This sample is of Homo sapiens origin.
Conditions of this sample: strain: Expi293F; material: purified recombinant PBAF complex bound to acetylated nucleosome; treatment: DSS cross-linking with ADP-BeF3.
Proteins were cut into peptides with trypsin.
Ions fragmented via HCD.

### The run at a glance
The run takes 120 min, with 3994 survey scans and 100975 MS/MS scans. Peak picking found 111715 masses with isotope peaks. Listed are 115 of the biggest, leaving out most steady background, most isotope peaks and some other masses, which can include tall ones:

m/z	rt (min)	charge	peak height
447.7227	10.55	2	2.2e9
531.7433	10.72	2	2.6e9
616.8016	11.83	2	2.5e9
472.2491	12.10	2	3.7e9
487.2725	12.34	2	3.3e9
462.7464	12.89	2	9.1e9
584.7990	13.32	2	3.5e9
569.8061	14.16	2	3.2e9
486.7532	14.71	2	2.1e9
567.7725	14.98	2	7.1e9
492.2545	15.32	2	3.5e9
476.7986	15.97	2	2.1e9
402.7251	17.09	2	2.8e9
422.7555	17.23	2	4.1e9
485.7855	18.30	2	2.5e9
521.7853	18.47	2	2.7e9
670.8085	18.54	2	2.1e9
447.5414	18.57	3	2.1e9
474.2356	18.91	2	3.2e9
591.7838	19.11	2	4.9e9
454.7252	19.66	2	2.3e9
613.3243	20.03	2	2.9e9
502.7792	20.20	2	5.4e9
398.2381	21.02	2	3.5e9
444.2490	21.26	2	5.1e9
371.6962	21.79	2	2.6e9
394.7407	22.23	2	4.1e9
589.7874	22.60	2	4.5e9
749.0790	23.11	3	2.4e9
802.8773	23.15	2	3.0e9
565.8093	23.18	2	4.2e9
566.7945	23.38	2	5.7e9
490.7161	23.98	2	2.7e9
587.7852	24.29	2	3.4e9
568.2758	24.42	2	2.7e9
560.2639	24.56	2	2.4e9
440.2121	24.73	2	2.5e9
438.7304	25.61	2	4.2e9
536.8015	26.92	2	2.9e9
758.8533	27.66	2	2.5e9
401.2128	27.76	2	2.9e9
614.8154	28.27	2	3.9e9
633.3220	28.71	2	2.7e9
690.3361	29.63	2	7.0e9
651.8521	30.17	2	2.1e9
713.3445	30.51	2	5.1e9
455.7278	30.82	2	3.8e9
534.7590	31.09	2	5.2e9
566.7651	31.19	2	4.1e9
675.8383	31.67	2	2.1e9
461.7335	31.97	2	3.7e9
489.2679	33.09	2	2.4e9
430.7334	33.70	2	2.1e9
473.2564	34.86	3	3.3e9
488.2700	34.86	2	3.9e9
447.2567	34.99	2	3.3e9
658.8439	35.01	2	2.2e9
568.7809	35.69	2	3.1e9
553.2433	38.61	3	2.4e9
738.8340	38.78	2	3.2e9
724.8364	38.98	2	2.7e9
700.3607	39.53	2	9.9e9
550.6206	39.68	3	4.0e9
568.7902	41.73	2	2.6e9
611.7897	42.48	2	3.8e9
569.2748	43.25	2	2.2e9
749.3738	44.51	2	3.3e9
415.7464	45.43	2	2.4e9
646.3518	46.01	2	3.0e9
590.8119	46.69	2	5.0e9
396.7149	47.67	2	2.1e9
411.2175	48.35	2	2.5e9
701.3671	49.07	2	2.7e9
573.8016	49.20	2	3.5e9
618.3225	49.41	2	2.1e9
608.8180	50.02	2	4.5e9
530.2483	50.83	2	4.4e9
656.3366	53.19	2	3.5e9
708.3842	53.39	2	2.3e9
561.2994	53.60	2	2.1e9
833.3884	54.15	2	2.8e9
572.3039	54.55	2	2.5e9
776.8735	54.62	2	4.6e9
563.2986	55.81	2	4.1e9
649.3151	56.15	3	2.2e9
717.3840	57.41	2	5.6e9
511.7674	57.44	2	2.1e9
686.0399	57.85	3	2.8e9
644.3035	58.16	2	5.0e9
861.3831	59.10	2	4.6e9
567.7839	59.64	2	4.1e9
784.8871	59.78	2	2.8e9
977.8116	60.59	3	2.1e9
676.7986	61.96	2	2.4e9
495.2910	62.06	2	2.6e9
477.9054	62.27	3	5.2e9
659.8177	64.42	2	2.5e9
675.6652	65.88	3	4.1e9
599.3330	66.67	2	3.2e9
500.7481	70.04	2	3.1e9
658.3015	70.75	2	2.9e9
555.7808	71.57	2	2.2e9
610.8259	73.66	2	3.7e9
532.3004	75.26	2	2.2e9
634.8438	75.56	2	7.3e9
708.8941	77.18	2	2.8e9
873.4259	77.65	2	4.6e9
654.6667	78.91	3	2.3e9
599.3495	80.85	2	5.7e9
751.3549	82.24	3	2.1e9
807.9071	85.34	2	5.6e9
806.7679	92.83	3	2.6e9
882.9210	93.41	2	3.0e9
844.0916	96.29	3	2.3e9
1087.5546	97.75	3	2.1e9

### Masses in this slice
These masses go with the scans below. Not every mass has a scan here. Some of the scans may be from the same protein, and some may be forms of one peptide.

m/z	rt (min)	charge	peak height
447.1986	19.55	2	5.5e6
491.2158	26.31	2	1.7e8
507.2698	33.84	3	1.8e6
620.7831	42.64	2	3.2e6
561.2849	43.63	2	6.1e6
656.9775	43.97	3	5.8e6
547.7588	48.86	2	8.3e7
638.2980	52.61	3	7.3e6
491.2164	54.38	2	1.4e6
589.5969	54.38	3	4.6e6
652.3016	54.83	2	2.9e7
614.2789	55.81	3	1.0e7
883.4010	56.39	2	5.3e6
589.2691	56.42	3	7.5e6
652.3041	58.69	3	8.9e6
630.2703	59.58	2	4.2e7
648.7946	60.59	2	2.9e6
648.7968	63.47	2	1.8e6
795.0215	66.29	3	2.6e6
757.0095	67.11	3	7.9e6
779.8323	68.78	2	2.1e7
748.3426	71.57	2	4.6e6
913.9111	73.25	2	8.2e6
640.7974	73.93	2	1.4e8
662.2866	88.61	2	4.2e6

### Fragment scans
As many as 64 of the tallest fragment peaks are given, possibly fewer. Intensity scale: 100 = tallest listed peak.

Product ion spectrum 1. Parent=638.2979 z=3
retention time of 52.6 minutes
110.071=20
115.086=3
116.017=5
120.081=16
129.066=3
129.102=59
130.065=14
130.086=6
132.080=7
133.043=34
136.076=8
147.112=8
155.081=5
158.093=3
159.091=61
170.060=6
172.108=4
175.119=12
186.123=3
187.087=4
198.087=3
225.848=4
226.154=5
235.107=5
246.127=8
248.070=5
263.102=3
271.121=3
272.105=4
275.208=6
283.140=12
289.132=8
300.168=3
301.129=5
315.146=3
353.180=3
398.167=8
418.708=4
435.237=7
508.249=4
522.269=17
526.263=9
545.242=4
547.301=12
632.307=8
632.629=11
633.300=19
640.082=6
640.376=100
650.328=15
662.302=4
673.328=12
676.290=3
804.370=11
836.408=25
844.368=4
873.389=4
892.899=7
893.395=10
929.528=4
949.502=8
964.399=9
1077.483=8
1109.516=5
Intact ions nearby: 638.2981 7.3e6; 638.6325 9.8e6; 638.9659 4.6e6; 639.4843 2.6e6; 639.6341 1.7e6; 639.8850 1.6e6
Assigned peaks: 147.112 -> y1 | 275.208 -> y2 | 435.237 -> y3 | 522.269 -> y4 | 650.328 -> y5 | 836.408 -> y6 | 418.708 -> y6 2+ | 1109.516 -> y8 | 844.368 -> y13 2+ | 892.899 -> y14 2+ | 226.154 -> b2 | 526.263 -> b5 | 673.328 -> b6 | 804.370 -> b7 | 964.399 -> b8 | 1077.483 -> b9 | 129.102 -> y1-H2O | 130.086 -> y1-NH3 | 633.300 -> y5-NH3 | 508.249 -> b5-H2O | 632.629 -> precursor-NH3 3+ | 155.081 -> int PG | 235.107 -> int N(+0.98)F-CO | 248.070 -> int SC(+57.02) | 263.102 -> int N(+0.98)F | 283.140 -> int PGQ | 289.132 -> int C(+57.02)K | 300.168 -> int LW | 315.146 -> int WQ | 398.167 -> int PGQN(+0.98) | 120.081 -> immonium F | 133.043 -> immonium C(cam) | 159.091 -> immonium W | 893.395 -> y14 2+ 13C
Top candidate: KPGQN(+0.98)FMC(+57.02)LWQSC(+57.02)KK, 0.90; KPGQ(+0.98)NFMC(+57.02)LWQSC(+57.02)KK, 0.05
The fragments leave the site open.
Protein: AT-rich interactive domain-containing protein 2 (ARID2, Q68CP9)

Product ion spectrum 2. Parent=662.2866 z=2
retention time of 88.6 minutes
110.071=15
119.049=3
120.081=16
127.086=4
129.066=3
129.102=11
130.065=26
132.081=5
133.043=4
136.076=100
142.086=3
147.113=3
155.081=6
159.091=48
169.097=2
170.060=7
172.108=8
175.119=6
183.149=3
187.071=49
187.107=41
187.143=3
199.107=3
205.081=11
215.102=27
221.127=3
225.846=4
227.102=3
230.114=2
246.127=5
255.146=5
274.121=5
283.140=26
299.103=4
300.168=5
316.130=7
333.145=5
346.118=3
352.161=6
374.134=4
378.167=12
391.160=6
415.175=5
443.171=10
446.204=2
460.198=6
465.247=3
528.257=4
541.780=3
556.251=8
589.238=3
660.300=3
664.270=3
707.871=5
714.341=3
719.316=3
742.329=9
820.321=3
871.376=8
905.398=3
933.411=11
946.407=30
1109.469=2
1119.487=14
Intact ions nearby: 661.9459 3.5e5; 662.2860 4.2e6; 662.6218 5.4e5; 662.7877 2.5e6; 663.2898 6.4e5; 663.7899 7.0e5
Assigned peaks: 205.081 -> y2 | 391.160 -> y3 | 664.270 -> y5 | 946.407 -> y8 | 1109.469 -> y9 | 215.102 -> b2 | 378.167 -> b3 | 660.300 -> b6 | 820.321 -> b7 | 933.411 -> b8 | 1119.487 -> b9 | 187.071 -> y2-H2O | 187.107 -> a2 | 127.086 -> int PG-CO | 155.081 -> int PG | 246.127 -> int C(+57.02)L-CO | 274.121 -> int C(+57.02)L | 283.140 -> int PGQ | 300.168 -> int LW | 316.130 -> int WE | 346.118 -> int GQC(+57.02) | 443.171 -> int PGQC(+57.02) | 446.204 -> int YPGQ | 460.198 -> int C(+57.02)LW | 556.251 -> int PGQC(+57.02)L | 589.238 -> int C(+57.02)LWE | 742.329 -> int PGQC(+57.02)LW | 133.043 -> immonium C(cam) | 136.076 -> immonium Y | 159.091 -> immonium W
Top candidate: DVYPGQC(+57.02)LWEG, 0.99
Protein: AT-rich interactive domain-containing protein 2 (ARID2, Q68CP9)

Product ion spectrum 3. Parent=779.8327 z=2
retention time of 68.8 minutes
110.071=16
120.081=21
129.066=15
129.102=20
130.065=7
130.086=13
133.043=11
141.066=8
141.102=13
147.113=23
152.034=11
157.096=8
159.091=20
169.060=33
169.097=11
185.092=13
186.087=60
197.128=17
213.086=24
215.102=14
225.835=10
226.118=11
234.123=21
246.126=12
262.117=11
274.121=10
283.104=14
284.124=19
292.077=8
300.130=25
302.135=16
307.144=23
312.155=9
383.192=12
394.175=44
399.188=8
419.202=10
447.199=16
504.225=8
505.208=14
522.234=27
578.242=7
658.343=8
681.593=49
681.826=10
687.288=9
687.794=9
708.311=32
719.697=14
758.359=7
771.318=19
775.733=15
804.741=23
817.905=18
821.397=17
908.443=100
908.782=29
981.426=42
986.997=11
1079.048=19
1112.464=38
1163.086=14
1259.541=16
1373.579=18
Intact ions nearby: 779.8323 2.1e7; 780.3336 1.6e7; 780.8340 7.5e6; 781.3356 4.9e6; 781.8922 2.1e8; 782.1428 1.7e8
Assigned peaks: 147.113 -> y1 | 307.144 -> y2 | 394.175 -> y3 | 522.234 -> y4 | 708.311 -> y5 | 821.397 -> y6 | 981.426 -> y7 | 1112.464 -> y8 | 1259.541 -> y9 | 1373.579 -> y10 | 687.288 -> y10 2+ | 186.087 -> b2 | 300.130 -> b3 | 447.199 -> b4 | 578.242 -> b5 | 129.102 -> y1-H2O | 130.086 -> y1-NH3 | 504.225 -> y4-H2O | 505.208 -> y4-NH3 | 169.060 -> b2-NH3 | 283.104 -> b3-NH3 | 419.202 -> a4 | 771.318 -> precursor-NH3 2+ | 234.123 -> int NF-CO | 246.126 -> int C(+57.02)L-CO | 262.117 -> int NF | 274.121 -> int C(+57.02)L | 292.077 -> int MC(+57.02) | 120.081 -> immonium F | 133.043 -> immonium C(cam) | 159.091 -> immonium W | 687.794 -> y10 2+ 13C
Top candidate: GQNFMC(+57.02)LWQSC(+57.02)K, 0.99
Protein: AT-rich interactive domain-containing protein 2 (ARID2, Q68CP9)

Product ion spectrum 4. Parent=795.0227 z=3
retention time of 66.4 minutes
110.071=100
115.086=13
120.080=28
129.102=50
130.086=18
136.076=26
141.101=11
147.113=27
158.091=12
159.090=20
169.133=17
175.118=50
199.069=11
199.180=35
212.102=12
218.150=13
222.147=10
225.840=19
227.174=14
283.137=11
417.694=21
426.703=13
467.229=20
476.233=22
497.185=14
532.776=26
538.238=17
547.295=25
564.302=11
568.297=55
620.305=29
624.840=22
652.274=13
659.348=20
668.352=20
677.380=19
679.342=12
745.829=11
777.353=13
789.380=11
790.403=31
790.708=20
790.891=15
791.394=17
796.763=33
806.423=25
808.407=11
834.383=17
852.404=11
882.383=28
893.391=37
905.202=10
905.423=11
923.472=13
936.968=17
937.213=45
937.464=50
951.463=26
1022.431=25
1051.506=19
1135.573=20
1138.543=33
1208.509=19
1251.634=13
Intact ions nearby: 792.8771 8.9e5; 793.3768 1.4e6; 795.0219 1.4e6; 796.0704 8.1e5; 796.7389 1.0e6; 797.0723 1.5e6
Assigned peaks: 175.118 -> y1 | 547.295 -> y4 | 893.391 -> y7 | 1022.431 -> y8 | 1208.509 -> y9 | 882.383 -> y14 2+ | 620.305 -> b6 | 745.829 -> b13 2+ | 158.091 -> y1-NH3 | 283.137 -> int PGQ | 120.080 -> immonium F | 136.076 -> immonium Y | 159.090 -> immonium W
Top candidate: GGKDVYPGQC(+57.02)LWEGC(+57.02)EPFQR, 0.90
Protein: AT-rich interactive domain-containing protein 2 (ARID2, Q68CP9)

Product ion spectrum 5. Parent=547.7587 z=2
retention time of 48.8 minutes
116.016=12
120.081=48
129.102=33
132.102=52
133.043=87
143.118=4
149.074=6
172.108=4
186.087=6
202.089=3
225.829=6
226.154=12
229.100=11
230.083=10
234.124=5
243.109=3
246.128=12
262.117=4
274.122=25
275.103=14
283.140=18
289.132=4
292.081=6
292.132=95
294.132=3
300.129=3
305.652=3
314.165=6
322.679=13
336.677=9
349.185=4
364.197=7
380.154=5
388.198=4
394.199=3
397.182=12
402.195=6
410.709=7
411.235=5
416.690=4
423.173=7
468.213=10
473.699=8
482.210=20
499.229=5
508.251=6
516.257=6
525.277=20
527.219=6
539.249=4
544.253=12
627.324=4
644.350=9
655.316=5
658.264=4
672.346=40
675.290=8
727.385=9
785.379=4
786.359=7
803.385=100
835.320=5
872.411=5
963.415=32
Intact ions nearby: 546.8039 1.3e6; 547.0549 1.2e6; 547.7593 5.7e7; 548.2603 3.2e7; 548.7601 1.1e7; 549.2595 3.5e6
Assigned peaks: 132.102 -> y1 | 292.132 -> y2 | 423.173 -> y3 | 226.154 -> b2 | 411.235 -> b4 | 525.277 -> b5 | 672.346 -> b6 | 336.677 -> b6 2+ | 803.385 -> b7 | 402.195 -> b7 2+ | 963.415 -> b8 | 482.210 -> b8 2+ | 274.122 -> y2-H2O | 508.251 -> b5-NH3 | 655.316 -> b6-NH3 | 785.379 -> b7-H2O | 786.359 -> b7-NH3 | 473.699 -> b8-NH3 2+ | 644.350 -> a6 | 539.249 -> precursor-NH3 2+ | 186.087 -> int GQ | 234.124 -> int NF-CO | 243.109 -> int QN | 262.117 -> int NF | 283.140 -> int PGQ | 300.129 -> int GQN | 397.182 -> int PGQN | 544.253 -> int PGQNF | 675.290 -> int PGQNFM | 120.081 -> immonium F | 133.043 -> immonium C(cam)
Top candidate: KPGQNFMC(+57.02)L, 0.99
Protein: AT-rich interactive domain-containing protein 2 (ARID2, Q68CP9)

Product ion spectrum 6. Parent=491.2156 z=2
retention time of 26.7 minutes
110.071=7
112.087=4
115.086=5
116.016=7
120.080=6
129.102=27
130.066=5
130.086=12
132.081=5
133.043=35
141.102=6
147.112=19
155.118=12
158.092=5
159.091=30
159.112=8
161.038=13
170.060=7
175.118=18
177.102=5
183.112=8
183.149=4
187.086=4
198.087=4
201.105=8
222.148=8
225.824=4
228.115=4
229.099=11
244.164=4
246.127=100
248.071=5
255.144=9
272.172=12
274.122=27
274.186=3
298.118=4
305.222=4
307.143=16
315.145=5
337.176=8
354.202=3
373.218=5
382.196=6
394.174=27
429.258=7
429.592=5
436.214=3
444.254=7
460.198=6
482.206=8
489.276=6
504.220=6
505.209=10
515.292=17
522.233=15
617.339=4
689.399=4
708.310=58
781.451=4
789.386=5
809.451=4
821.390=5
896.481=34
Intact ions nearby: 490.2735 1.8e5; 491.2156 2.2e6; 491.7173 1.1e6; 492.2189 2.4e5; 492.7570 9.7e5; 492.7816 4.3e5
Relative to scan 3, this peptide measures about 577.23 Da lighter. Recurring here: that scan's y1, y2, y3, y4, y5 and y6.
Assigned peaks: 147.112 -> y1 | 307.143 -> y2 | 394.174 -> y3 | 522.233 -> y4 | 708.310 -> y5 | 821.390 -> y6 | 274.122 -> b2 | 460.198 -> b3 | 129.102 -> y1-H2O | 130.086 -> y1-NH3 | 504.220 -> y4-H2O | 505.209 -> y4-NH3 | 133.043 -> a1 | 246.127 -> a2 | 248.071 -> int SC(+57.02) | 315.145 -> int WQ | 159.091 -> immonium W
Top candidate: C(+57.02)LWQSC(+57.02)K, 0.99
Protein: AT-rich interactive domain-containing protein 2 (ARID2, Q68CP9)

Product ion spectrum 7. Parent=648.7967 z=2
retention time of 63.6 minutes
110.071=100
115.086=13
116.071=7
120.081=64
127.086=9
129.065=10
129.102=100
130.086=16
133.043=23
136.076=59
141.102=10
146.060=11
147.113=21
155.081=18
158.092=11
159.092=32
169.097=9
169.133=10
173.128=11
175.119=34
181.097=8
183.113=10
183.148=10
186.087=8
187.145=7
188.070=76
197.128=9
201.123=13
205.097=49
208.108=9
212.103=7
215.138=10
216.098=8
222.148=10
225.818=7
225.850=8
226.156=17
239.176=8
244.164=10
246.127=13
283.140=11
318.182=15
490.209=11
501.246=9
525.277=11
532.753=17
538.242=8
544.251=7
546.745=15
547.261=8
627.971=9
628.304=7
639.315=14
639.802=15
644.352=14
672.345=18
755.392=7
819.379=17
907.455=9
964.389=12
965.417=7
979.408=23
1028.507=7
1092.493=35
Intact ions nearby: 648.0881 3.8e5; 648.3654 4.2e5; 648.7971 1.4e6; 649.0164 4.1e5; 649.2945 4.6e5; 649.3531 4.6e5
Against scan 5, this peptide measures about 202.08 Da heavier. The peaks in common include that scan's b2, b5 and b6.
Assigned peaks: 205.097 -> y1 | 318.182 -> y2 | 226.156 -> b2 | 525.277 -> b5 | 672.345 -> b6 | 819.379 -> b7 | 979.408 -> b8 | 490.209 -> b8 2+ | 1092.493 -> b9 | 546.745 -> b9 2+ | 538.242 -> b9-NH3 2+ | 644.352 -> a6 | 283.140 -> int PGQ | 544.251 -> int PGQNF | 120.081 -> immonium F | 133.043 -> immonium C(cam) | 159.092 -> immonium W
Top candidate: KPGQNFM(+15.99)C(+57.02)LW, 0.99
Protein: AT-rich interactive domain-containing protein 2 (ARID2, Q68CP9)

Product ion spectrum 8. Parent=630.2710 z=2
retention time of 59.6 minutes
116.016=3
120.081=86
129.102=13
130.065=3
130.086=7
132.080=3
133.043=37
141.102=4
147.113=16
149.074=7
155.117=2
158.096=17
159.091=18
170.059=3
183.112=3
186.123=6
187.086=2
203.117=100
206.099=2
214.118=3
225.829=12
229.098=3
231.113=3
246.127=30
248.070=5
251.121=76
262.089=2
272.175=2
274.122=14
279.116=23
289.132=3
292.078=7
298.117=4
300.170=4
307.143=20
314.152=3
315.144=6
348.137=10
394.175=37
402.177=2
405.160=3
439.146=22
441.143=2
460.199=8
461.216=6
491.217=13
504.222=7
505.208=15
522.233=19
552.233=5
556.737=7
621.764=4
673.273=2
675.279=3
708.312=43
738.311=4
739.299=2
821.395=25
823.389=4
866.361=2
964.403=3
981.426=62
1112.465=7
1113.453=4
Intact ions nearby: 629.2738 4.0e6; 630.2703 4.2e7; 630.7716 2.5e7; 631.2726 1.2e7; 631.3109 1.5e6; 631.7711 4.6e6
Relative to scan 6, the neutral mass is about 278.11 Da heavier. The peaks in common include scan 6's y1, y2, y3, y4, y5 and y6. Shifted by that mass: scan 6's b2 to 552.233 (b4 here), b3 to 738.311 (b5 here).
Assigned peaks: 147.113 -> y1 | 307.143 -> y2 | 394.175 -> y3 | 522.233 -> y4 | 708.312 -> y5 | 821.395 -> y6 | 981.426 -> y7 | 491.217 -> y7 2+ | 1112.465 -> y8 | 556.737 -> y8 2+ | 279.116 -> b2 | 439.146 -> b3 | 552.233 -> b4 | 738.311 -> b5 | 866.361 -> b6 | 129.102 -> y1-H2O | 130.086 -> y1-NH3 | 289.132 -> y2-H2O | 504.222 -> y4-H2O | 505.208 -> y4-NH3 | 964.403 -> y7-NH3 | 251.121 -> a2 | 246.127 -> int C(+57.02)L-CO | 248.070 -> int SC(+57.02) | 272.175 -> int LW-CO | 274.122 -> int C(+57.02)L | 292.078 -> int MC(+57.02) | 300.170 -> int LW | 315.144 -> int WQ | 402.177 -> int WQS | 405.160 -> int MC(+57.02)L | 460.199 -> int C(+57.02)LW | 120.081 -> immonium F | 133.043 -> immonium C(cam) | 159.091 -> immonium W
Top candidate: FMC(+57.02)LWQSC(+57.02)K, 0.99
Protein: AT-rich interactive domain-containing protein 2 (ARID2, Q68CP9)

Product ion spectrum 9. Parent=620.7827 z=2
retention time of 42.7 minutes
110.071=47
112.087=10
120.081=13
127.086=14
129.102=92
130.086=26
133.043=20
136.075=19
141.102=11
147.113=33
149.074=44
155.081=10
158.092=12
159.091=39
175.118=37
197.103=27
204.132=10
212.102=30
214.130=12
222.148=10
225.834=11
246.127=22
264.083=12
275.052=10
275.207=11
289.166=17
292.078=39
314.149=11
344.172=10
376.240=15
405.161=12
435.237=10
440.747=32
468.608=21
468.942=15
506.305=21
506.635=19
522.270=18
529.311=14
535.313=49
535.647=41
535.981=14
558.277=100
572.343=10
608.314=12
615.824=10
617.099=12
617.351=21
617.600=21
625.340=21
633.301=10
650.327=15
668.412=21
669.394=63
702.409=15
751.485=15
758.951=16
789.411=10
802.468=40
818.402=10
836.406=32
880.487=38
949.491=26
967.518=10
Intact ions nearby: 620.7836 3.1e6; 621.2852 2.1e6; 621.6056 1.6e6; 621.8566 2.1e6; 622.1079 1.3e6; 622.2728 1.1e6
Against scan 1, this peptide measures about 672.32 Da lighter. Recurring here: scan 1's y1, y2, y3, y4, y5 and y6. Shifted by that mass: scan 1's b8 to 292.078 (b2 here), b9 to 405.161 (b3 here).
Assigned peaks: 147.113 -> y1 | 275.207 -> y2 | 435.237 -> y3 | 522.270 -> y4 | 650.327 -> y5 | 836.406 -> y6 | 949.491 -> y7 | 292.078 -> b2 | 405.161 -> b3 | 129.102 -> y1-H2O | 130.086 -> y1-NH3 | 633.301 -> y5-NH3 | 818.402 -> y6-H2O | 264.083 -> a2 | 133.043 -> immonium C(cam) | 159.091 -> immonium W
Top candidate: MC(+57.02)LWQSC(+57.02)KK, 0.99
Protein: AT-rich interactive domain-containing protein 2 (ARID2, Q68CP9)

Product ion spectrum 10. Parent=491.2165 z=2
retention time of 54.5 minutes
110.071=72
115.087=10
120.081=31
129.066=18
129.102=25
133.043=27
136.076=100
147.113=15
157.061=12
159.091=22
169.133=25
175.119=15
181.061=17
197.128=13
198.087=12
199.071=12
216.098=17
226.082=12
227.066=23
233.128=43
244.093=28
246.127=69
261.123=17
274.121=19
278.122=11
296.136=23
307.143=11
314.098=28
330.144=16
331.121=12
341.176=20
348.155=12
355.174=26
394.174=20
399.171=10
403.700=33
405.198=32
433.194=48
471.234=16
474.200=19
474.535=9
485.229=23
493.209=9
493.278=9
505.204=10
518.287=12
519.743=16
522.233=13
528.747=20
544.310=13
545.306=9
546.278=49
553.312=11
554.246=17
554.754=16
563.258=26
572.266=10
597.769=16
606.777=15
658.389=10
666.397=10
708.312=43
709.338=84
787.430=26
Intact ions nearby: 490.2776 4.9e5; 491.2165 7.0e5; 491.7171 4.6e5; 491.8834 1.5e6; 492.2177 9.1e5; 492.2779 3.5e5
The same precursor as scan 6, but 28 min later. Recurring here: that scan's b2, y1, y2, y3, y4 and y5.
Assigned peaks: 147.113 -> y1 | 307.143 -> y2 | 394.174 -> y3 | 522.233 -> y4 | 708.312 -> y5 | 274.121 -> b2 | 129.102 -> y1-H2O | 505.204 -> y4-NH3 | 133.043 -> a1 | 246.127 -> a2 | 159.091 -> immonium W
Top candidate: C(+57.02)LWQSC(+57.02)K, 0.80
Protein: AT-rich interactive domain-containing protein 2 (ARID2, Q68CP9), if the peptide is right

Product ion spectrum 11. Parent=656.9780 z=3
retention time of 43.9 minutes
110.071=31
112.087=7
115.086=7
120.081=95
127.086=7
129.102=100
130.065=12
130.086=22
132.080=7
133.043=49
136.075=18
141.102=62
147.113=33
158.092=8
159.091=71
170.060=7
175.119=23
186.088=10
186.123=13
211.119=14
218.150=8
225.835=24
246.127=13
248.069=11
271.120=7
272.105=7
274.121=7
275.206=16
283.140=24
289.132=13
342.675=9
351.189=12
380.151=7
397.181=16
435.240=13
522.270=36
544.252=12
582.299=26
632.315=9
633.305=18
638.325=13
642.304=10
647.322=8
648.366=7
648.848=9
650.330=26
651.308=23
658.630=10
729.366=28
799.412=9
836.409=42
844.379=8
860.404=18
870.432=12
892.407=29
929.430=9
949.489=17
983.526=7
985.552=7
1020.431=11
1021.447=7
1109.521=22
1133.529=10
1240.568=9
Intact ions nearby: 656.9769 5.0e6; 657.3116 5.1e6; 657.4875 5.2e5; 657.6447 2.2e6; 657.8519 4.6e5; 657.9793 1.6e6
Assigned peaks: 147.113 -> y1 | 275.206 -> y2 | 435.240 -> y3 | 522.270 -> y4 | 650.330 -> y5 | 836.409 -> y6 | 949.489 -> y7 | 1109.521 -> y8 | 1240.568 -> y9 | 892.407 -> y14 2+ | 582.299 -> b5 | 729.366 -> b6 | 860.404 -> b7 | 1020.431 -> b8 | 1133.529 -> b9 | 129.102 -> y1-H2O | 130.086 -> y1-NH3 | 632.315 -> y5-H2O | 633.305 -> y5-NH3 | 283.140 -> b5-NH3 2+ | 651.308 -> precursor-NH3 3+ | 158.092 -> int GQ-CO | 186.088 -> int GQ | 246.127 -> int C(+57.02)L-CO | 248.069 -> int SC(+57.02) | 274.121 -> int C(+57.02)L | 289.132 -> int C(+57.02)K | 397.181 -> int PGQN | 544.252 -> int PGQNF | 120.081 -> immonium F | 133.043 -> immonium C(cam) | 159.091 -> immonium W
Top candidate: K(+57.02)PGQNFMC(+57.02)LWQSC(+57.02)KK, 0.50; (+57.02)-KPGQNFMC(+57.02)LWQSC(+57.02)KK, 0.40
The fragments leave the site open.
Protein: AT-rich interactive domain-containing protein 2 (ARID2, Q68CP9)

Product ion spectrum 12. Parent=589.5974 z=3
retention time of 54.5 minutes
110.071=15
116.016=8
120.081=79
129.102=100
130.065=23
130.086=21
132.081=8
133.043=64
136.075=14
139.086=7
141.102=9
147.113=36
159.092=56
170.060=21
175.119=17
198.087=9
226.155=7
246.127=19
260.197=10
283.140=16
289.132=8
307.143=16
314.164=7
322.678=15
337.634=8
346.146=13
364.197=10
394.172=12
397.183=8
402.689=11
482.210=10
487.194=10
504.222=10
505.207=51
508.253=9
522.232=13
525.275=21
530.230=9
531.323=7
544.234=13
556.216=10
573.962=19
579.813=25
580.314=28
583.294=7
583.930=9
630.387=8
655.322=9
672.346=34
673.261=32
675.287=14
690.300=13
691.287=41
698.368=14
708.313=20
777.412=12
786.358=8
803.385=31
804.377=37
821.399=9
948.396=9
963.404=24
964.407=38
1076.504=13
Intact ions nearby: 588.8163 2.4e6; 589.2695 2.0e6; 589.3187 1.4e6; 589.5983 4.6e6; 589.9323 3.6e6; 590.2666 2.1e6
Assigned peaks: nothing assigned
Top candidate: no peptide assigned

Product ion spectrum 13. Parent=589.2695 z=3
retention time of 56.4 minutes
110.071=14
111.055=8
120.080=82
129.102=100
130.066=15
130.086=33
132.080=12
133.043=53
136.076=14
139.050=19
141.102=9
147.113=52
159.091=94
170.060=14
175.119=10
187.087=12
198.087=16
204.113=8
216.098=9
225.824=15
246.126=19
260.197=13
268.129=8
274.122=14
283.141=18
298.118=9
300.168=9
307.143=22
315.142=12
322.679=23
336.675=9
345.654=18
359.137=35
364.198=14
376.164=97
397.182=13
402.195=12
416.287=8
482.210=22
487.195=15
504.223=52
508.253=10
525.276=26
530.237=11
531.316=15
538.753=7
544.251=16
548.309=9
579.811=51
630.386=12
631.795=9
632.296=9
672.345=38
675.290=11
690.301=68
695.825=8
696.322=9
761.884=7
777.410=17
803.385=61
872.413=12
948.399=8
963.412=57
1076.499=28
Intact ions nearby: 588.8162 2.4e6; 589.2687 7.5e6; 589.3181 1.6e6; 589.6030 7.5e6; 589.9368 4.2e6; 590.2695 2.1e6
Against scan 5, the neutral mass is about 671.28 Da heavier. Recurring here: scan 5's b5, b6, b6 2+, b7, b7 2+, b8 and b8 2+.
Assigned peaks: 147.113 -> y1 | 307.143 -> y2 | 376.164 -> y3 | 504.223 -> y4 | 690.301 -> y5 | 345.654 -> y5 2+ | 525.276 -> b5 | 672.345 -> b6 | 336.675 -> b6 2+ | 803.385 -> b7 | 402.195 -> b7 2+ | 963.412 -> b8 | 482.210 -> b8 2+ | 1076.499 -> b9 | 538.753 -> b9 2+ | 631.795 -> b10 2+ | 695.825 -> b11 2+ | 129.102 -> y1-H2O | 130.086 -> y1-NH3 | 359.137 -> y3-NH3 | 487.195 -> y4-NH3 | 508.253 -> b5-NH3 | 530.237 -> b9-NH3 2+ | 198.087 -> int QS(-18.01) | 246.126 -> int C(+57.02)L-CO | 274.122 -> int C(+57.02)L | 283.141 -> int PGQ | 300.168 -> int LW | 315.142 -> int WQ | 397.182 -> int PGQN | 544.251 -> int PGQNF | 675.290 -> int PGQNFM | 120.080 -> immonium F | 133.043 -> immonium C(cam) | 159.091 -> immonium W | 632.296 -> b10 2+ 13C | 696.322 -> b11 2+ 13C
Top candidate: KPGQNFMC(+57.02)LWQS(-18.01)C(+57.02)K, 0.90
Protein: AT-rich interactive domain-containing protein 2 (ARID2, Q68CP9)

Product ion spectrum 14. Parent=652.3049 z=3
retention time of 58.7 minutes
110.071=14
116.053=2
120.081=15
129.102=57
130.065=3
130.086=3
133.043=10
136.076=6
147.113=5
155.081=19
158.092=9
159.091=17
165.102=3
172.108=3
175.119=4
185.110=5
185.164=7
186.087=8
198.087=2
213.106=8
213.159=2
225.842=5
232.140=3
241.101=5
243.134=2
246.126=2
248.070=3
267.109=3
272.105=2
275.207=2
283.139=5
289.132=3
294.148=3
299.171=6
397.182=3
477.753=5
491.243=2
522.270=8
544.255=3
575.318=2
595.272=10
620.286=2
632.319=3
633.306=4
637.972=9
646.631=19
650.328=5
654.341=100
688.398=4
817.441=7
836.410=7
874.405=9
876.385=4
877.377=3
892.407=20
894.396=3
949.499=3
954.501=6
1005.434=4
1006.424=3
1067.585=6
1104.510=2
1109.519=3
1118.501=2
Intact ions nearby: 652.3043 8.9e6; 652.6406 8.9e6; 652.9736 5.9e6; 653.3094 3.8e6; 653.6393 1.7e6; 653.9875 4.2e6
Relative to scan 1, this peptide measures about 42.02 Da heavier. The peaks in common include scan 1's y1, y2, y4, y5, y6 and y8. Moved by the same mass: that scan's b8 to 1006.424.
Assigned peaks: 147.113 -> y1 | 275.207 -> y2 | 522.270 -> y4 | 650.328 -> y5 | 836.410 -> y6 | 949.499 -> y7 | 1109.519 -> y8 | 892.407 -> y14 2+ | 595.272 -> y14 3+ | 172.108 -> b1 | 1006.424 -> b8 | 129.102 -> y1-H2O | 130.086 -> y1-NH3 | 632.319 -> y5-H2O | 633.306 -> y5-NH3 | 155.081 -> b3-NH3 2+ | 646.631 -> precursor-NH3 3+ | 283.139 -> int PGQ | 397.182 -> int PGQN | 120.081 -> immonium F | 133.043 -> immonium C(cam) | 159.091 -> immonium W
Top candidate: (+43.01)-KPGQNFMC(+57.02)LWQSC(+57.02)KK, 0.55; K(+43.01)PGQNFMC(+57.02)LWQSC(+57.02)KK, 0.35
The fragments leave the site open.
Protein: AT-rich interactive domain-containing protein 2 (ARID2, Q68CP9)

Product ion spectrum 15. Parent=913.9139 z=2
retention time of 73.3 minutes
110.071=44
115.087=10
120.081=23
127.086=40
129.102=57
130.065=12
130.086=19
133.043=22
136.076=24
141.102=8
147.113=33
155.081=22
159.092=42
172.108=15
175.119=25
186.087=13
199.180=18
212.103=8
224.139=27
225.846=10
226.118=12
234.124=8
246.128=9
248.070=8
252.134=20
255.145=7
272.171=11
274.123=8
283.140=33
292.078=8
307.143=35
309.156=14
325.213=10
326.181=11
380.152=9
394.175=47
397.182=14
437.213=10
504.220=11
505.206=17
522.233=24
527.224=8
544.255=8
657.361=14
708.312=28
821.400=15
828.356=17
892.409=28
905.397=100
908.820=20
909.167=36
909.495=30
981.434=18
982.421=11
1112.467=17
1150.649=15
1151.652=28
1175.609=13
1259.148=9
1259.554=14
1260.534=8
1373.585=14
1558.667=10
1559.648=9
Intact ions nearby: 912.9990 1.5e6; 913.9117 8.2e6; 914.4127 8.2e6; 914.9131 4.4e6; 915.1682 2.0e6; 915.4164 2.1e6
Assigned peaks: 147.113 -> y1 | 307.143 -> y2 | 394.175 -> y3 | 522.233 -> y4 | 708.312 -> y5 | 821.400 -> y6 | 981.434 -> y7 | 1112.467 -> y8 | 1373.585 -> y10 | 1558.667 -> y12 | 828.356 -> y13 2+ | 172.108 -> b1 | 326.181 -> b3 | 129.102 -> y1-H2O | 130.086 -> y1-NH3 | 504.220 -> y4-H2O | 505.206 -> y4-NH3 | 252.134 -> b2-NH3 | 309.156 -> b3-NH3 | 437.213 -> b4-NH3 | 905.397 -> precursor-NH3 2+ | 127.086 -> int PG-CO | 155.081 -> int PG | 186.087 -> int GQ | 246.128 -> int C(+57.02)L-CO | 248.070 -> int SC(+57.02) | 274.123 -> int C(+57.02)L | 283.140 -> int PGQ | 292.078 -> int MC(+57.02) | 397.182 -> int PGQN | 120.081 -> immonium F | 133.043 -> immonium C(cam) | 159.092 -> immonium W
Top candidate: (+43.01)-KPGQNFMC(+57.02)LWQSC(+57.02)K, 0.45; K(+43.01)PGQNFMC(+57.02)LWQSC(+57.02)K, 0.40
The fragments leave the site open.
Protein: AT-rich interactive domain-containing protein 2 (ARID2, Q68CP9)

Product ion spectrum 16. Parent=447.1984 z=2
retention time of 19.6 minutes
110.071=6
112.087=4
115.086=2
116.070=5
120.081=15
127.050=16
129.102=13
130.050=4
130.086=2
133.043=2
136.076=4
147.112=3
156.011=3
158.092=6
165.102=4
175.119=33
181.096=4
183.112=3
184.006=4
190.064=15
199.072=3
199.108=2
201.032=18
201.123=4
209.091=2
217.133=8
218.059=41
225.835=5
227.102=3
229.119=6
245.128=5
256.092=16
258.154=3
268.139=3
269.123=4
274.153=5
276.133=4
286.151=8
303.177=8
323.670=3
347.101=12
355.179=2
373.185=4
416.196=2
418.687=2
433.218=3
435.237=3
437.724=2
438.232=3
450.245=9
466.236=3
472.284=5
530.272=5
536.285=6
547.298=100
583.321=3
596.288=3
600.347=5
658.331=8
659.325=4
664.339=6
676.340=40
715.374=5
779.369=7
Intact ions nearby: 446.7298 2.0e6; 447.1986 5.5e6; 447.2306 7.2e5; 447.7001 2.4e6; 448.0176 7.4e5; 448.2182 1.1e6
Assigned peaks: 175.119 -> y1 | 303.177 -> y2 | 450.245 -> y3 | 547.298 -> y4 | 274.153 -> y4 2+ | 676.340 -> y5 | 418.687 -> y6 2+ | 218.059 -> b2 | 347.101 -> b3 | 158.092 -> y1-NH3 | 286.151 -> y2-NH3 | 433.218 -> y3-NH3 | 530.272 -> y4-NH3 | 658.331 -> y5-H2O | 190.064 -> a2 | 199.108 -> int EP-CO | 209.091 -> int EP-H2O | 217.133 -> int PF-CO | 227.102 -> int EP | 245.128 -> int PF | 276.133 -> int FQ | 373.185 -> int PFQ | 112.087 -> immonium R-NH3 | 120.081 -> immonium F | 133.043 -> immonium C(cam)
Top candidate: GC(+57.02)EPFQR, 0.99
Protein: AT-rich interactive domain-containing protein 2 (ARID2, Q68CP9)

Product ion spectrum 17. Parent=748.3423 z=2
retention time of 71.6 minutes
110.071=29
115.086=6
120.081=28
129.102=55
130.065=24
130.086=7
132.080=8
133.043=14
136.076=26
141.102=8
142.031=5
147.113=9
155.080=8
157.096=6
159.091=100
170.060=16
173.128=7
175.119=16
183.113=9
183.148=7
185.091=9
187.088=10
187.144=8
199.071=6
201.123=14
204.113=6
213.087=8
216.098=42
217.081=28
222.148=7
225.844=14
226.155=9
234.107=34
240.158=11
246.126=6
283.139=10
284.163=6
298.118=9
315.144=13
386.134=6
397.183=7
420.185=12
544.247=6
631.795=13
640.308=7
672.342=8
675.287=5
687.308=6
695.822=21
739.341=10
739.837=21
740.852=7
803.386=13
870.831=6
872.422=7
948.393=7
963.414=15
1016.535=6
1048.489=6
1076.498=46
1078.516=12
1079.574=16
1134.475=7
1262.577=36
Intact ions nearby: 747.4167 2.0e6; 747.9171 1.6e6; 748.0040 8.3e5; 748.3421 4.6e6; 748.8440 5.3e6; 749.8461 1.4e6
Compared with scan 5, this peptide measures about 401.17 Da heavier. The peaks in common include that scan's b2, b6, b7 and b8.
Assigned peaks: 234.107 -> y2 | 420.185 -> y3 | 226.155 -> b2 | 672.342 -> b6 | 803.386 -> b7 | 963.414 -> b8 | 1076.498 -> b9 | 1262.577 -> b10 | 631.795 -> b10 2+ | 695.822 -> b11 2+ | 216.098 -> y2-H2O | 217.081 -> y2-NH3 | 675.287 -> y5-H2O | 687.308 -> b11-NH3 2+ | 739.341 -> precursor-H2O 2+ | 155.080 -> int PG | 283.139 -> int PGQ | 315.144 -> int WQ | 397.183 -> int PGQN | 544.247 -> int PGQNF | 120.081 -> immonium F | 133.043 -> immonium C(cam) | 159.091 -> immonium W
Top candidate: KPGQNFMC(+57.02)LWQS, 0.99
Protein: AT-rich interactive domain-containing protein 2 (ARID2, Q68CP9)

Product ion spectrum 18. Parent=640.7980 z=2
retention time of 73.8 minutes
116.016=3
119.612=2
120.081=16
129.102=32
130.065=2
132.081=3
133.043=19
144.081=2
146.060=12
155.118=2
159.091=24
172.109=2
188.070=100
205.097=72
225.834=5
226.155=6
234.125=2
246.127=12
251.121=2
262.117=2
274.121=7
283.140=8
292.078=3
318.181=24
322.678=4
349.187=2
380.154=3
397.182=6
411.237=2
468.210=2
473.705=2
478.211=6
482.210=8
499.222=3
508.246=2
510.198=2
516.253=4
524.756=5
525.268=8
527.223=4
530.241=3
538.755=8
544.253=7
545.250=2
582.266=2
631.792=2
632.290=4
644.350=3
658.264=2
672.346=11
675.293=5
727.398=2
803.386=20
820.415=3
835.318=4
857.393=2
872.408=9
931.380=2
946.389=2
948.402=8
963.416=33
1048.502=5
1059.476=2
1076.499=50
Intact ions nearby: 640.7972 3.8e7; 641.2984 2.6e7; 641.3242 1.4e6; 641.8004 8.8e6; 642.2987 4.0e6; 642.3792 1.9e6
Compared with scan 7, this peptide measures about 16.00 Da lighter. The peaks in common include scan 7's b2, b6, y1 and y2. Shifted by that mass, divided by the ion's charge: scan 7's b7 to 803.386, b8 to 963.416, b8 2+ to 482.210, b9 to 1076.499, b9 2+ to 538.755.
Assigned peaks: 205.097 -> y1 | 318.181 -> y2 | 478.211 -> y3 | 226.155 -> b2 | 411.237 -> b4 | 672.346 -> b6 | 803.386 -> b7 | 963.416 -> b8 | 482.210 -> b8 2+ | 1076.499 -> b9 | 538.755 -> b9 2+ | 508.246 -> b5-NH3 | 946.389 -> b8-NH3 | 1059.476 -> b9-NH3 | 530.241 -> b9-NH3 2+ | 644.350 -> a6 | 1048.502 -> a9 | 631.792 -> precursor-H2O 2+ | 632.290 -> precursor-NH3 2+ | 234.125 -> int NF-CO | 246.127 -> int C(+57.02)L-CO | 262.117 -> int NF | 274.121 -> int C(+57.02)L | 283.140 -> int PGQ | 292.078 -> int MC(+57.02) | 397.182 -> int PGQN | 544.253 -> int PGQNF | 675.293 -> int PGQNFM | 120.081 -> immonium F | 133.043 -> immonium C(cam) | 159.091 -> immonium W
Top candidate: KPGQNFMC(+57.02)LW, 0.99
Protein: AT-rich interactive domain-containing protein 2 (ARID2, Q68CP9)

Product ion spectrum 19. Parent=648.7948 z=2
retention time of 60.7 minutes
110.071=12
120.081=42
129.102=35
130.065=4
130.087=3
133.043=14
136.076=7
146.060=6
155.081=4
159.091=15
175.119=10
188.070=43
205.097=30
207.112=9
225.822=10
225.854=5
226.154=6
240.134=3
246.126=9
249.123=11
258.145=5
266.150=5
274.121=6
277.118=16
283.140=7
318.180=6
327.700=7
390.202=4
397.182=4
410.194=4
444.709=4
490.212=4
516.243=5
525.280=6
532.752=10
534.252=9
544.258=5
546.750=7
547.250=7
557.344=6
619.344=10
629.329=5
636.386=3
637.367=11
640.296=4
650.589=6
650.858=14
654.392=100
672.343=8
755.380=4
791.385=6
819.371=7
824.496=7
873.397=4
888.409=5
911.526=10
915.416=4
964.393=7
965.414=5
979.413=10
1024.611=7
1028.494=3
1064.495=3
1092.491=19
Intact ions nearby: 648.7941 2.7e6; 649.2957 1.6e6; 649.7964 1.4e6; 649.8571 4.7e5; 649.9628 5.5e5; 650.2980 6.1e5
The same precursor as scan 7, but 3 min earlier. Shared peaks include that scan's b5, b6, b8, b8 2+, b9, b9 2+, y1 and y2.
Assigned peaks: 205.097 -> y1 | 318.180 -> y2 | 226.154 -> b2 | 525.280 -> b5 | 672.343 -> b6 | 410.194 -> b7 2+ | 979.413 -> b8 | 490.212 -> b8 2+ | 1092.491 -> b9 | 546.750 -> b9 2+ | 266.150 -> b3-NH3 | 755.380 -> b7-CH4SO | 915.416 -> b8-CH4SO | 1028.494 -> b9-CH4SO | 1064.495 -> a9 | 283.140 -> int PGQ | 397.182 -> int PGQN | 120.081 -> immonium F | 133.043 -> immonium C(cam) | 159.091 -> immonium W | 547.250 -> b9 2+ 13C
Top candidate: KPGQNFM(+15.99)C(+57.02)LW, 0.99
Protein: AT-rich interactive domain-containing protein 2 (ARID2, Q68CP9)

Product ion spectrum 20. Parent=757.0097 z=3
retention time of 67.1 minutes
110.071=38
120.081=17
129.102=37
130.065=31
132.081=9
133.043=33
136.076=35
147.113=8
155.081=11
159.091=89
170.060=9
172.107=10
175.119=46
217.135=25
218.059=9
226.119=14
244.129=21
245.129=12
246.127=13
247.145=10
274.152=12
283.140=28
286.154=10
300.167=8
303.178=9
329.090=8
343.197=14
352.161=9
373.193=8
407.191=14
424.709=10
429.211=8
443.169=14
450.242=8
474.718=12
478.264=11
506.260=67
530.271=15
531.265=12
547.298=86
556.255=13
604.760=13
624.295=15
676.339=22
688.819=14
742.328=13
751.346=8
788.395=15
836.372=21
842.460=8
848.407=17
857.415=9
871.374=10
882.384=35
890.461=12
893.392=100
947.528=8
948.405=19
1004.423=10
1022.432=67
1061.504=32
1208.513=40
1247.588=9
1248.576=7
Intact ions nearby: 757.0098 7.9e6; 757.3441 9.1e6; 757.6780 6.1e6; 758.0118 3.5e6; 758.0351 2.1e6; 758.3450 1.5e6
Relative to scan 4, the neutral mass is about 114.04 Da lighter. Recurring here: that scan's y1, y4, y7, y8, y9 and y14 2+. Shifted by that mass, divided by the ion's charge: scan 4's b6 to 506.260 (b4 here), b13 2+ to 688.819 (b11 2+ here).
Assigned peaks: 175.119 -> y1 | 303.178 -> y2 | 450.242 -> y3 | 547.298 -> y4 | 274.152 -> y4 2+ | 676.339 -> y5 | 836.372 -> y6 | 893.392 -> y7 | 1022.432 -> y8 | 1208.513 -> y9 | 604.760 -> y9 2+ | 882.384 -> y14 2+ | 244.129 -> b2 | 343.197 -> b3 | 506.260 -> b4 | 788.395 -> b7 | 474.718 -> b8 2+ | 1061.504 -> b9 | 1247.588 -> b10 | 624.295 -> b10 2+ | 688.819 -> b11 2+ | 286.154 -> y2-NH3 | 530.271 -> y4-NH3 | 1004.423 -> y8-H2O | 226.119 -> b2-H2O | 478.264 -> a4 | 155.081 -> int PG | 217.135 -> int PF-CO | 218.059 -> int GC(+57.02) | 245.129 -> int PF | 283.140 -> int PGQ | 429.211 -> int LWE | 443.169 -> int PGQC(+57.02) | 556.255 -> int PGQC(+57.02)L | 742.328 -> int PGQC(+57.02)LW | 120.081 -> immonium F | 133.043 -> immonium C(cam) | 136.076 -> immonium Y | 159.091 -> immonium W
Top candidate: KDVYPGQC(+57.02)LWEGC(+57.02)EPFQR, 0.99
Protein: AT-rich interactive domain-containing protein 2 (ARID2, Q68CP9)

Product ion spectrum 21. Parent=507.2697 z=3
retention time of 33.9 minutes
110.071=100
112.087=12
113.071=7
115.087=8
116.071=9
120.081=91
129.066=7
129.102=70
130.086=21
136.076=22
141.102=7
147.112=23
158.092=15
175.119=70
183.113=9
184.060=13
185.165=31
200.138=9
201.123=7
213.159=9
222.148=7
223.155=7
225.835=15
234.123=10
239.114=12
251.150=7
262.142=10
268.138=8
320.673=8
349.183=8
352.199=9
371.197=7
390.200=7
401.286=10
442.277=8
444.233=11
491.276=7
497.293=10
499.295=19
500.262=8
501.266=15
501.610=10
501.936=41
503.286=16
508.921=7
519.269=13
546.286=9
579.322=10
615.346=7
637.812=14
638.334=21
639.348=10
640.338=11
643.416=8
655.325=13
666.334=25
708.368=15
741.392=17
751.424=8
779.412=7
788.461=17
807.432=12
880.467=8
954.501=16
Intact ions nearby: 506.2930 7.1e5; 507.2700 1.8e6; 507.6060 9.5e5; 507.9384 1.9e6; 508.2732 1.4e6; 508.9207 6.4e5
Assigned peaks: 147.112 -> y1 | 262.142 -> y2 | 390.200 -> y3 | 503.286 -> y4 | 640.338 -> y5 | 320.673 -> y5 2+ | 741.392 -> y6 | 371.197 -> y6 2+ | 501.266 -> y8 2+ | 519.269 -> b4 | 666.334 -> b5 | 779.412 -> b6 | 880.467 -> b7 | 129.102 -> y1-H2O | 130.086 -> y1-NH3 | 268.138 -> b2-NH3 | 500.262 -> b8-H2O 2+ | 751.424 -> a6 | 352.199 -> int ITH | 110.071 -> immonium H | 112.087 -> immonium R-NH3 | 120.081 -> immonium F
Top candidate: QRFSFITHLQDK, 0.99
Protein: AT-rich interactive domain-containing protein 2 (ARID2, Q68CP9)

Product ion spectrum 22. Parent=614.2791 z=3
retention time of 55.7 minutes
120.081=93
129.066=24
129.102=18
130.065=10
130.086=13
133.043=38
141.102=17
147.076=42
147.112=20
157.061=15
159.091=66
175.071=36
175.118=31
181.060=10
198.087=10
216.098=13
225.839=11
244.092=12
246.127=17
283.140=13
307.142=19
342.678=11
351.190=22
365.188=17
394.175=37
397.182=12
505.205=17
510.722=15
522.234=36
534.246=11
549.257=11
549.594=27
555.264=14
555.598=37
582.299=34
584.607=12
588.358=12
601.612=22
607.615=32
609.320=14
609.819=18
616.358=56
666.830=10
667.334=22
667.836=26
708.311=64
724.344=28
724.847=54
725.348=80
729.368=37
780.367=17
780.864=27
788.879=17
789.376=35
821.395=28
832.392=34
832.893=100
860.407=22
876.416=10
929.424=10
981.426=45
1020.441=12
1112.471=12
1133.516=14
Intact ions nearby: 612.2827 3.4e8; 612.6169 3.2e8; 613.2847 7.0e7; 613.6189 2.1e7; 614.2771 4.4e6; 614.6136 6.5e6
Assigned peaks: 147.112 -> y1 | 307.142 -> y2 | 394.175 -> y3 | 522.234 -> y4 | 708.311 -> y5 | 821.395 -> y6 | 981.426 -> y7 | 1112.471 -> y8 | 582.299 -> b5 | 729.368 -> b6 | 365.188 -> b6 2+ | 860.407 -> b7 | 1020.441 -> b8 | 510.722 -> b8 2+ | 1133.516 -> b9 | 129.102 -> y1-H2O | 130.086 -> y1-NH3 | 505.205 -> y4-NH3 | 283.140 -> b5-NH3 2+ | 397.182 -> int PGQN | 120.081 -> immonium F | 133.043 -> immonium C(cam) | 159.091 -> immonium W
Top candidate: K(+57.02)PGQNFMC(+57.02)LWQSC(+57.02)K, 0.40; (+57.02)-KPGQNFMC(+57.02)LWQSC(+57.02)K, 0.10
The fragments leave the site open.
Protein: AT-rich interactive domain-containing protein 2 (ARID2, Q68CP9), if the peptide is right

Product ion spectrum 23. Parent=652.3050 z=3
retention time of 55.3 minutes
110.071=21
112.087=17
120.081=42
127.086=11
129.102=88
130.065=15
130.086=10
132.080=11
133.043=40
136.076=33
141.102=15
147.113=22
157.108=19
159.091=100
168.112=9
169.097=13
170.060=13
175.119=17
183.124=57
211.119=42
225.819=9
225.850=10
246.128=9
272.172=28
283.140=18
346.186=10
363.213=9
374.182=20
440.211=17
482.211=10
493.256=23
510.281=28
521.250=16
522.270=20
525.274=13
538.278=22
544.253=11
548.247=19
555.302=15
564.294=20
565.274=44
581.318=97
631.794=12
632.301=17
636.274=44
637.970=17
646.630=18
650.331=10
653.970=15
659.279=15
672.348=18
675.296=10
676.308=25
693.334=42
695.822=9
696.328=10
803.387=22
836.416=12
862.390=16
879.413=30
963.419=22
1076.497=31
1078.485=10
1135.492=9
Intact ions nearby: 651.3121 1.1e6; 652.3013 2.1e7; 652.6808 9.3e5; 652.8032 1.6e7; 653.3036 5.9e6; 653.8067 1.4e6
Relative to scan 17, the neutral mass is about 459.22 Da heavier. Recurring here: scan 17's b6, b7, b8, b9, b10 2+ and b11 2+. Shifted by that mass: scan 17's y2 to 693.334 (y5 here), y3 to 879.413 (y6 here).
Assigned peaks: 147.113 -> y1 | 565.274 -> y4 | 283.140 -> y4 2+ | 693.334 -> y5 | 879.413 -> y6 | 440.211 -> y6 2+ | 525.274 -> b5 | 672.348 -> b6 | 803.387 -> b7 | 963.419 -> b8 | 482.211 -> b8 2+ | 1076.497 -> b9 | 631.794 -> b10 2+ | 695.822 -> b11 2+ | 129.102 -> y1-H2O | 130.086 -> y1-NH3 | 548.247 -> y4-NH3 | 676.308 -> y5-NH3 | 862.390 -> y6-NH3 | 1135.492 -> y8-NH3 | 646.630 -> precursor-NH3 3+ | 544.253 -> int PGQNF | 675.296 -> int PGQNFM | 120.081 -> immonium F | 133.043 -> immonium C(cam) | 159.091 -> immonium W | 696.328 -> b11 2+ 13C
Top candidate: KPGQNFMC(+57.02)LWQSC(+57.02)K(+43.01)K, 0.90
Protein: AT-rich interactive domain-containing protein 2 (ARID2, Q68CP9)

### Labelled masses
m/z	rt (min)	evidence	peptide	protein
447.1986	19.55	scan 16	GC(+57.02)EPFQR	ARID2
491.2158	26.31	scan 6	C(+57.02)LWQSC(+57.02)K	ARID2
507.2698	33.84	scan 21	QRFSFITHLQDK	ARID2
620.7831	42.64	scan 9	MC(+57.02)LWQSC(+57.02)KK	ARID2
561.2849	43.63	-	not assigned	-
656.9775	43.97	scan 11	K(+57.02)PGQNFMC(+57.02)LWQSC(+57.02)KK (site uncertain)	ARID2
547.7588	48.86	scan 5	KPGQNFMC(+57.02)L	ARID2
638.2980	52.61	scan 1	KPGQN(+0.98)FMC(+57.02)LWQSC(+57.02)KK (site uncertain)	ARID2
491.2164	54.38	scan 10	C(+57.02)LWQSC(+57.02)K (uncertain)	ARID2, if the peptide is right
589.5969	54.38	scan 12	not assigned	-
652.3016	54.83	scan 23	KPGQNFMC(+57.02)LWQSC(+57.02)K(+43.01)K	ARID2
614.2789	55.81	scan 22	K(+57.02)PGQNFMC(+57.02)LWQSC(+57.02)K (only a guess)	ARID2, if the peptide is right
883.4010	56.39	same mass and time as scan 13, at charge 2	KPGQNFMC(+57.02)LWQS(-18.01)C(+57.02)K	ARID2
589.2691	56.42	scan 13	KPGQNFMC(+57.02)LWQS(-18.01)C(+57.02)K	ARID2
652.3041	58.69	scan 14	(+43.01)-KPGQNFMC(+57.02)LWQSC(+57.02)KK (site uncertain)	ARID2
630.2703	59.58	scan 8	FMC(+57.02)LWQSC(+57.02)K	ARID2
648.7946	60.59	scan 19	KPGQNFM(+15.99)C(+57.02)LW	ARID2
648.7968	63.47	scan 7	KPGQNFM(+15.99)C(+57.02)LW	ARID2
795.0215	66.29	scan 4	GGKDVYPGQC(+57.02)LWEGC(+57.02)EPFQR	ARID2
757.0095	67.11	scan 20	KDVYPGQC(+57.02)LWEGC(+57.02)EPFQR	ARID2
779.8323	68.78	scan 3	GQNFMC(+57.02)LWQSC(+57.02)K	ARID2
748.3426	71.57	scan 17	KPGQNFMC(+57.02)LWQS	ARID2
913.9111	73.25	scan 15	(+43.01)-KPGQNFMC(+57.02)LWQSC(+57.02)K (site uncertain)	ARID2
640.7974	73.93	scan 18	KPGQNFMC(+57.02)LW	ARID2
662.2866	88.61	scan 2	DVYPGQC(+57.02)LWEG	ARID2

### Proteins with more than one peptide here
- Scans 1, 2, 3, 4, 5, 6, 7, 8, 9, 11, 13, 14, 15, 16, 17, 18, 19, 20, 21 and 23: 14 peptides of AT-rich interactive domain-containing protein 2 (ARID2, Q68CP9). These scans cover residues 1627-1641 and 1658-1689 of its 1835 residues. Scans 10 and 22 may belong here too.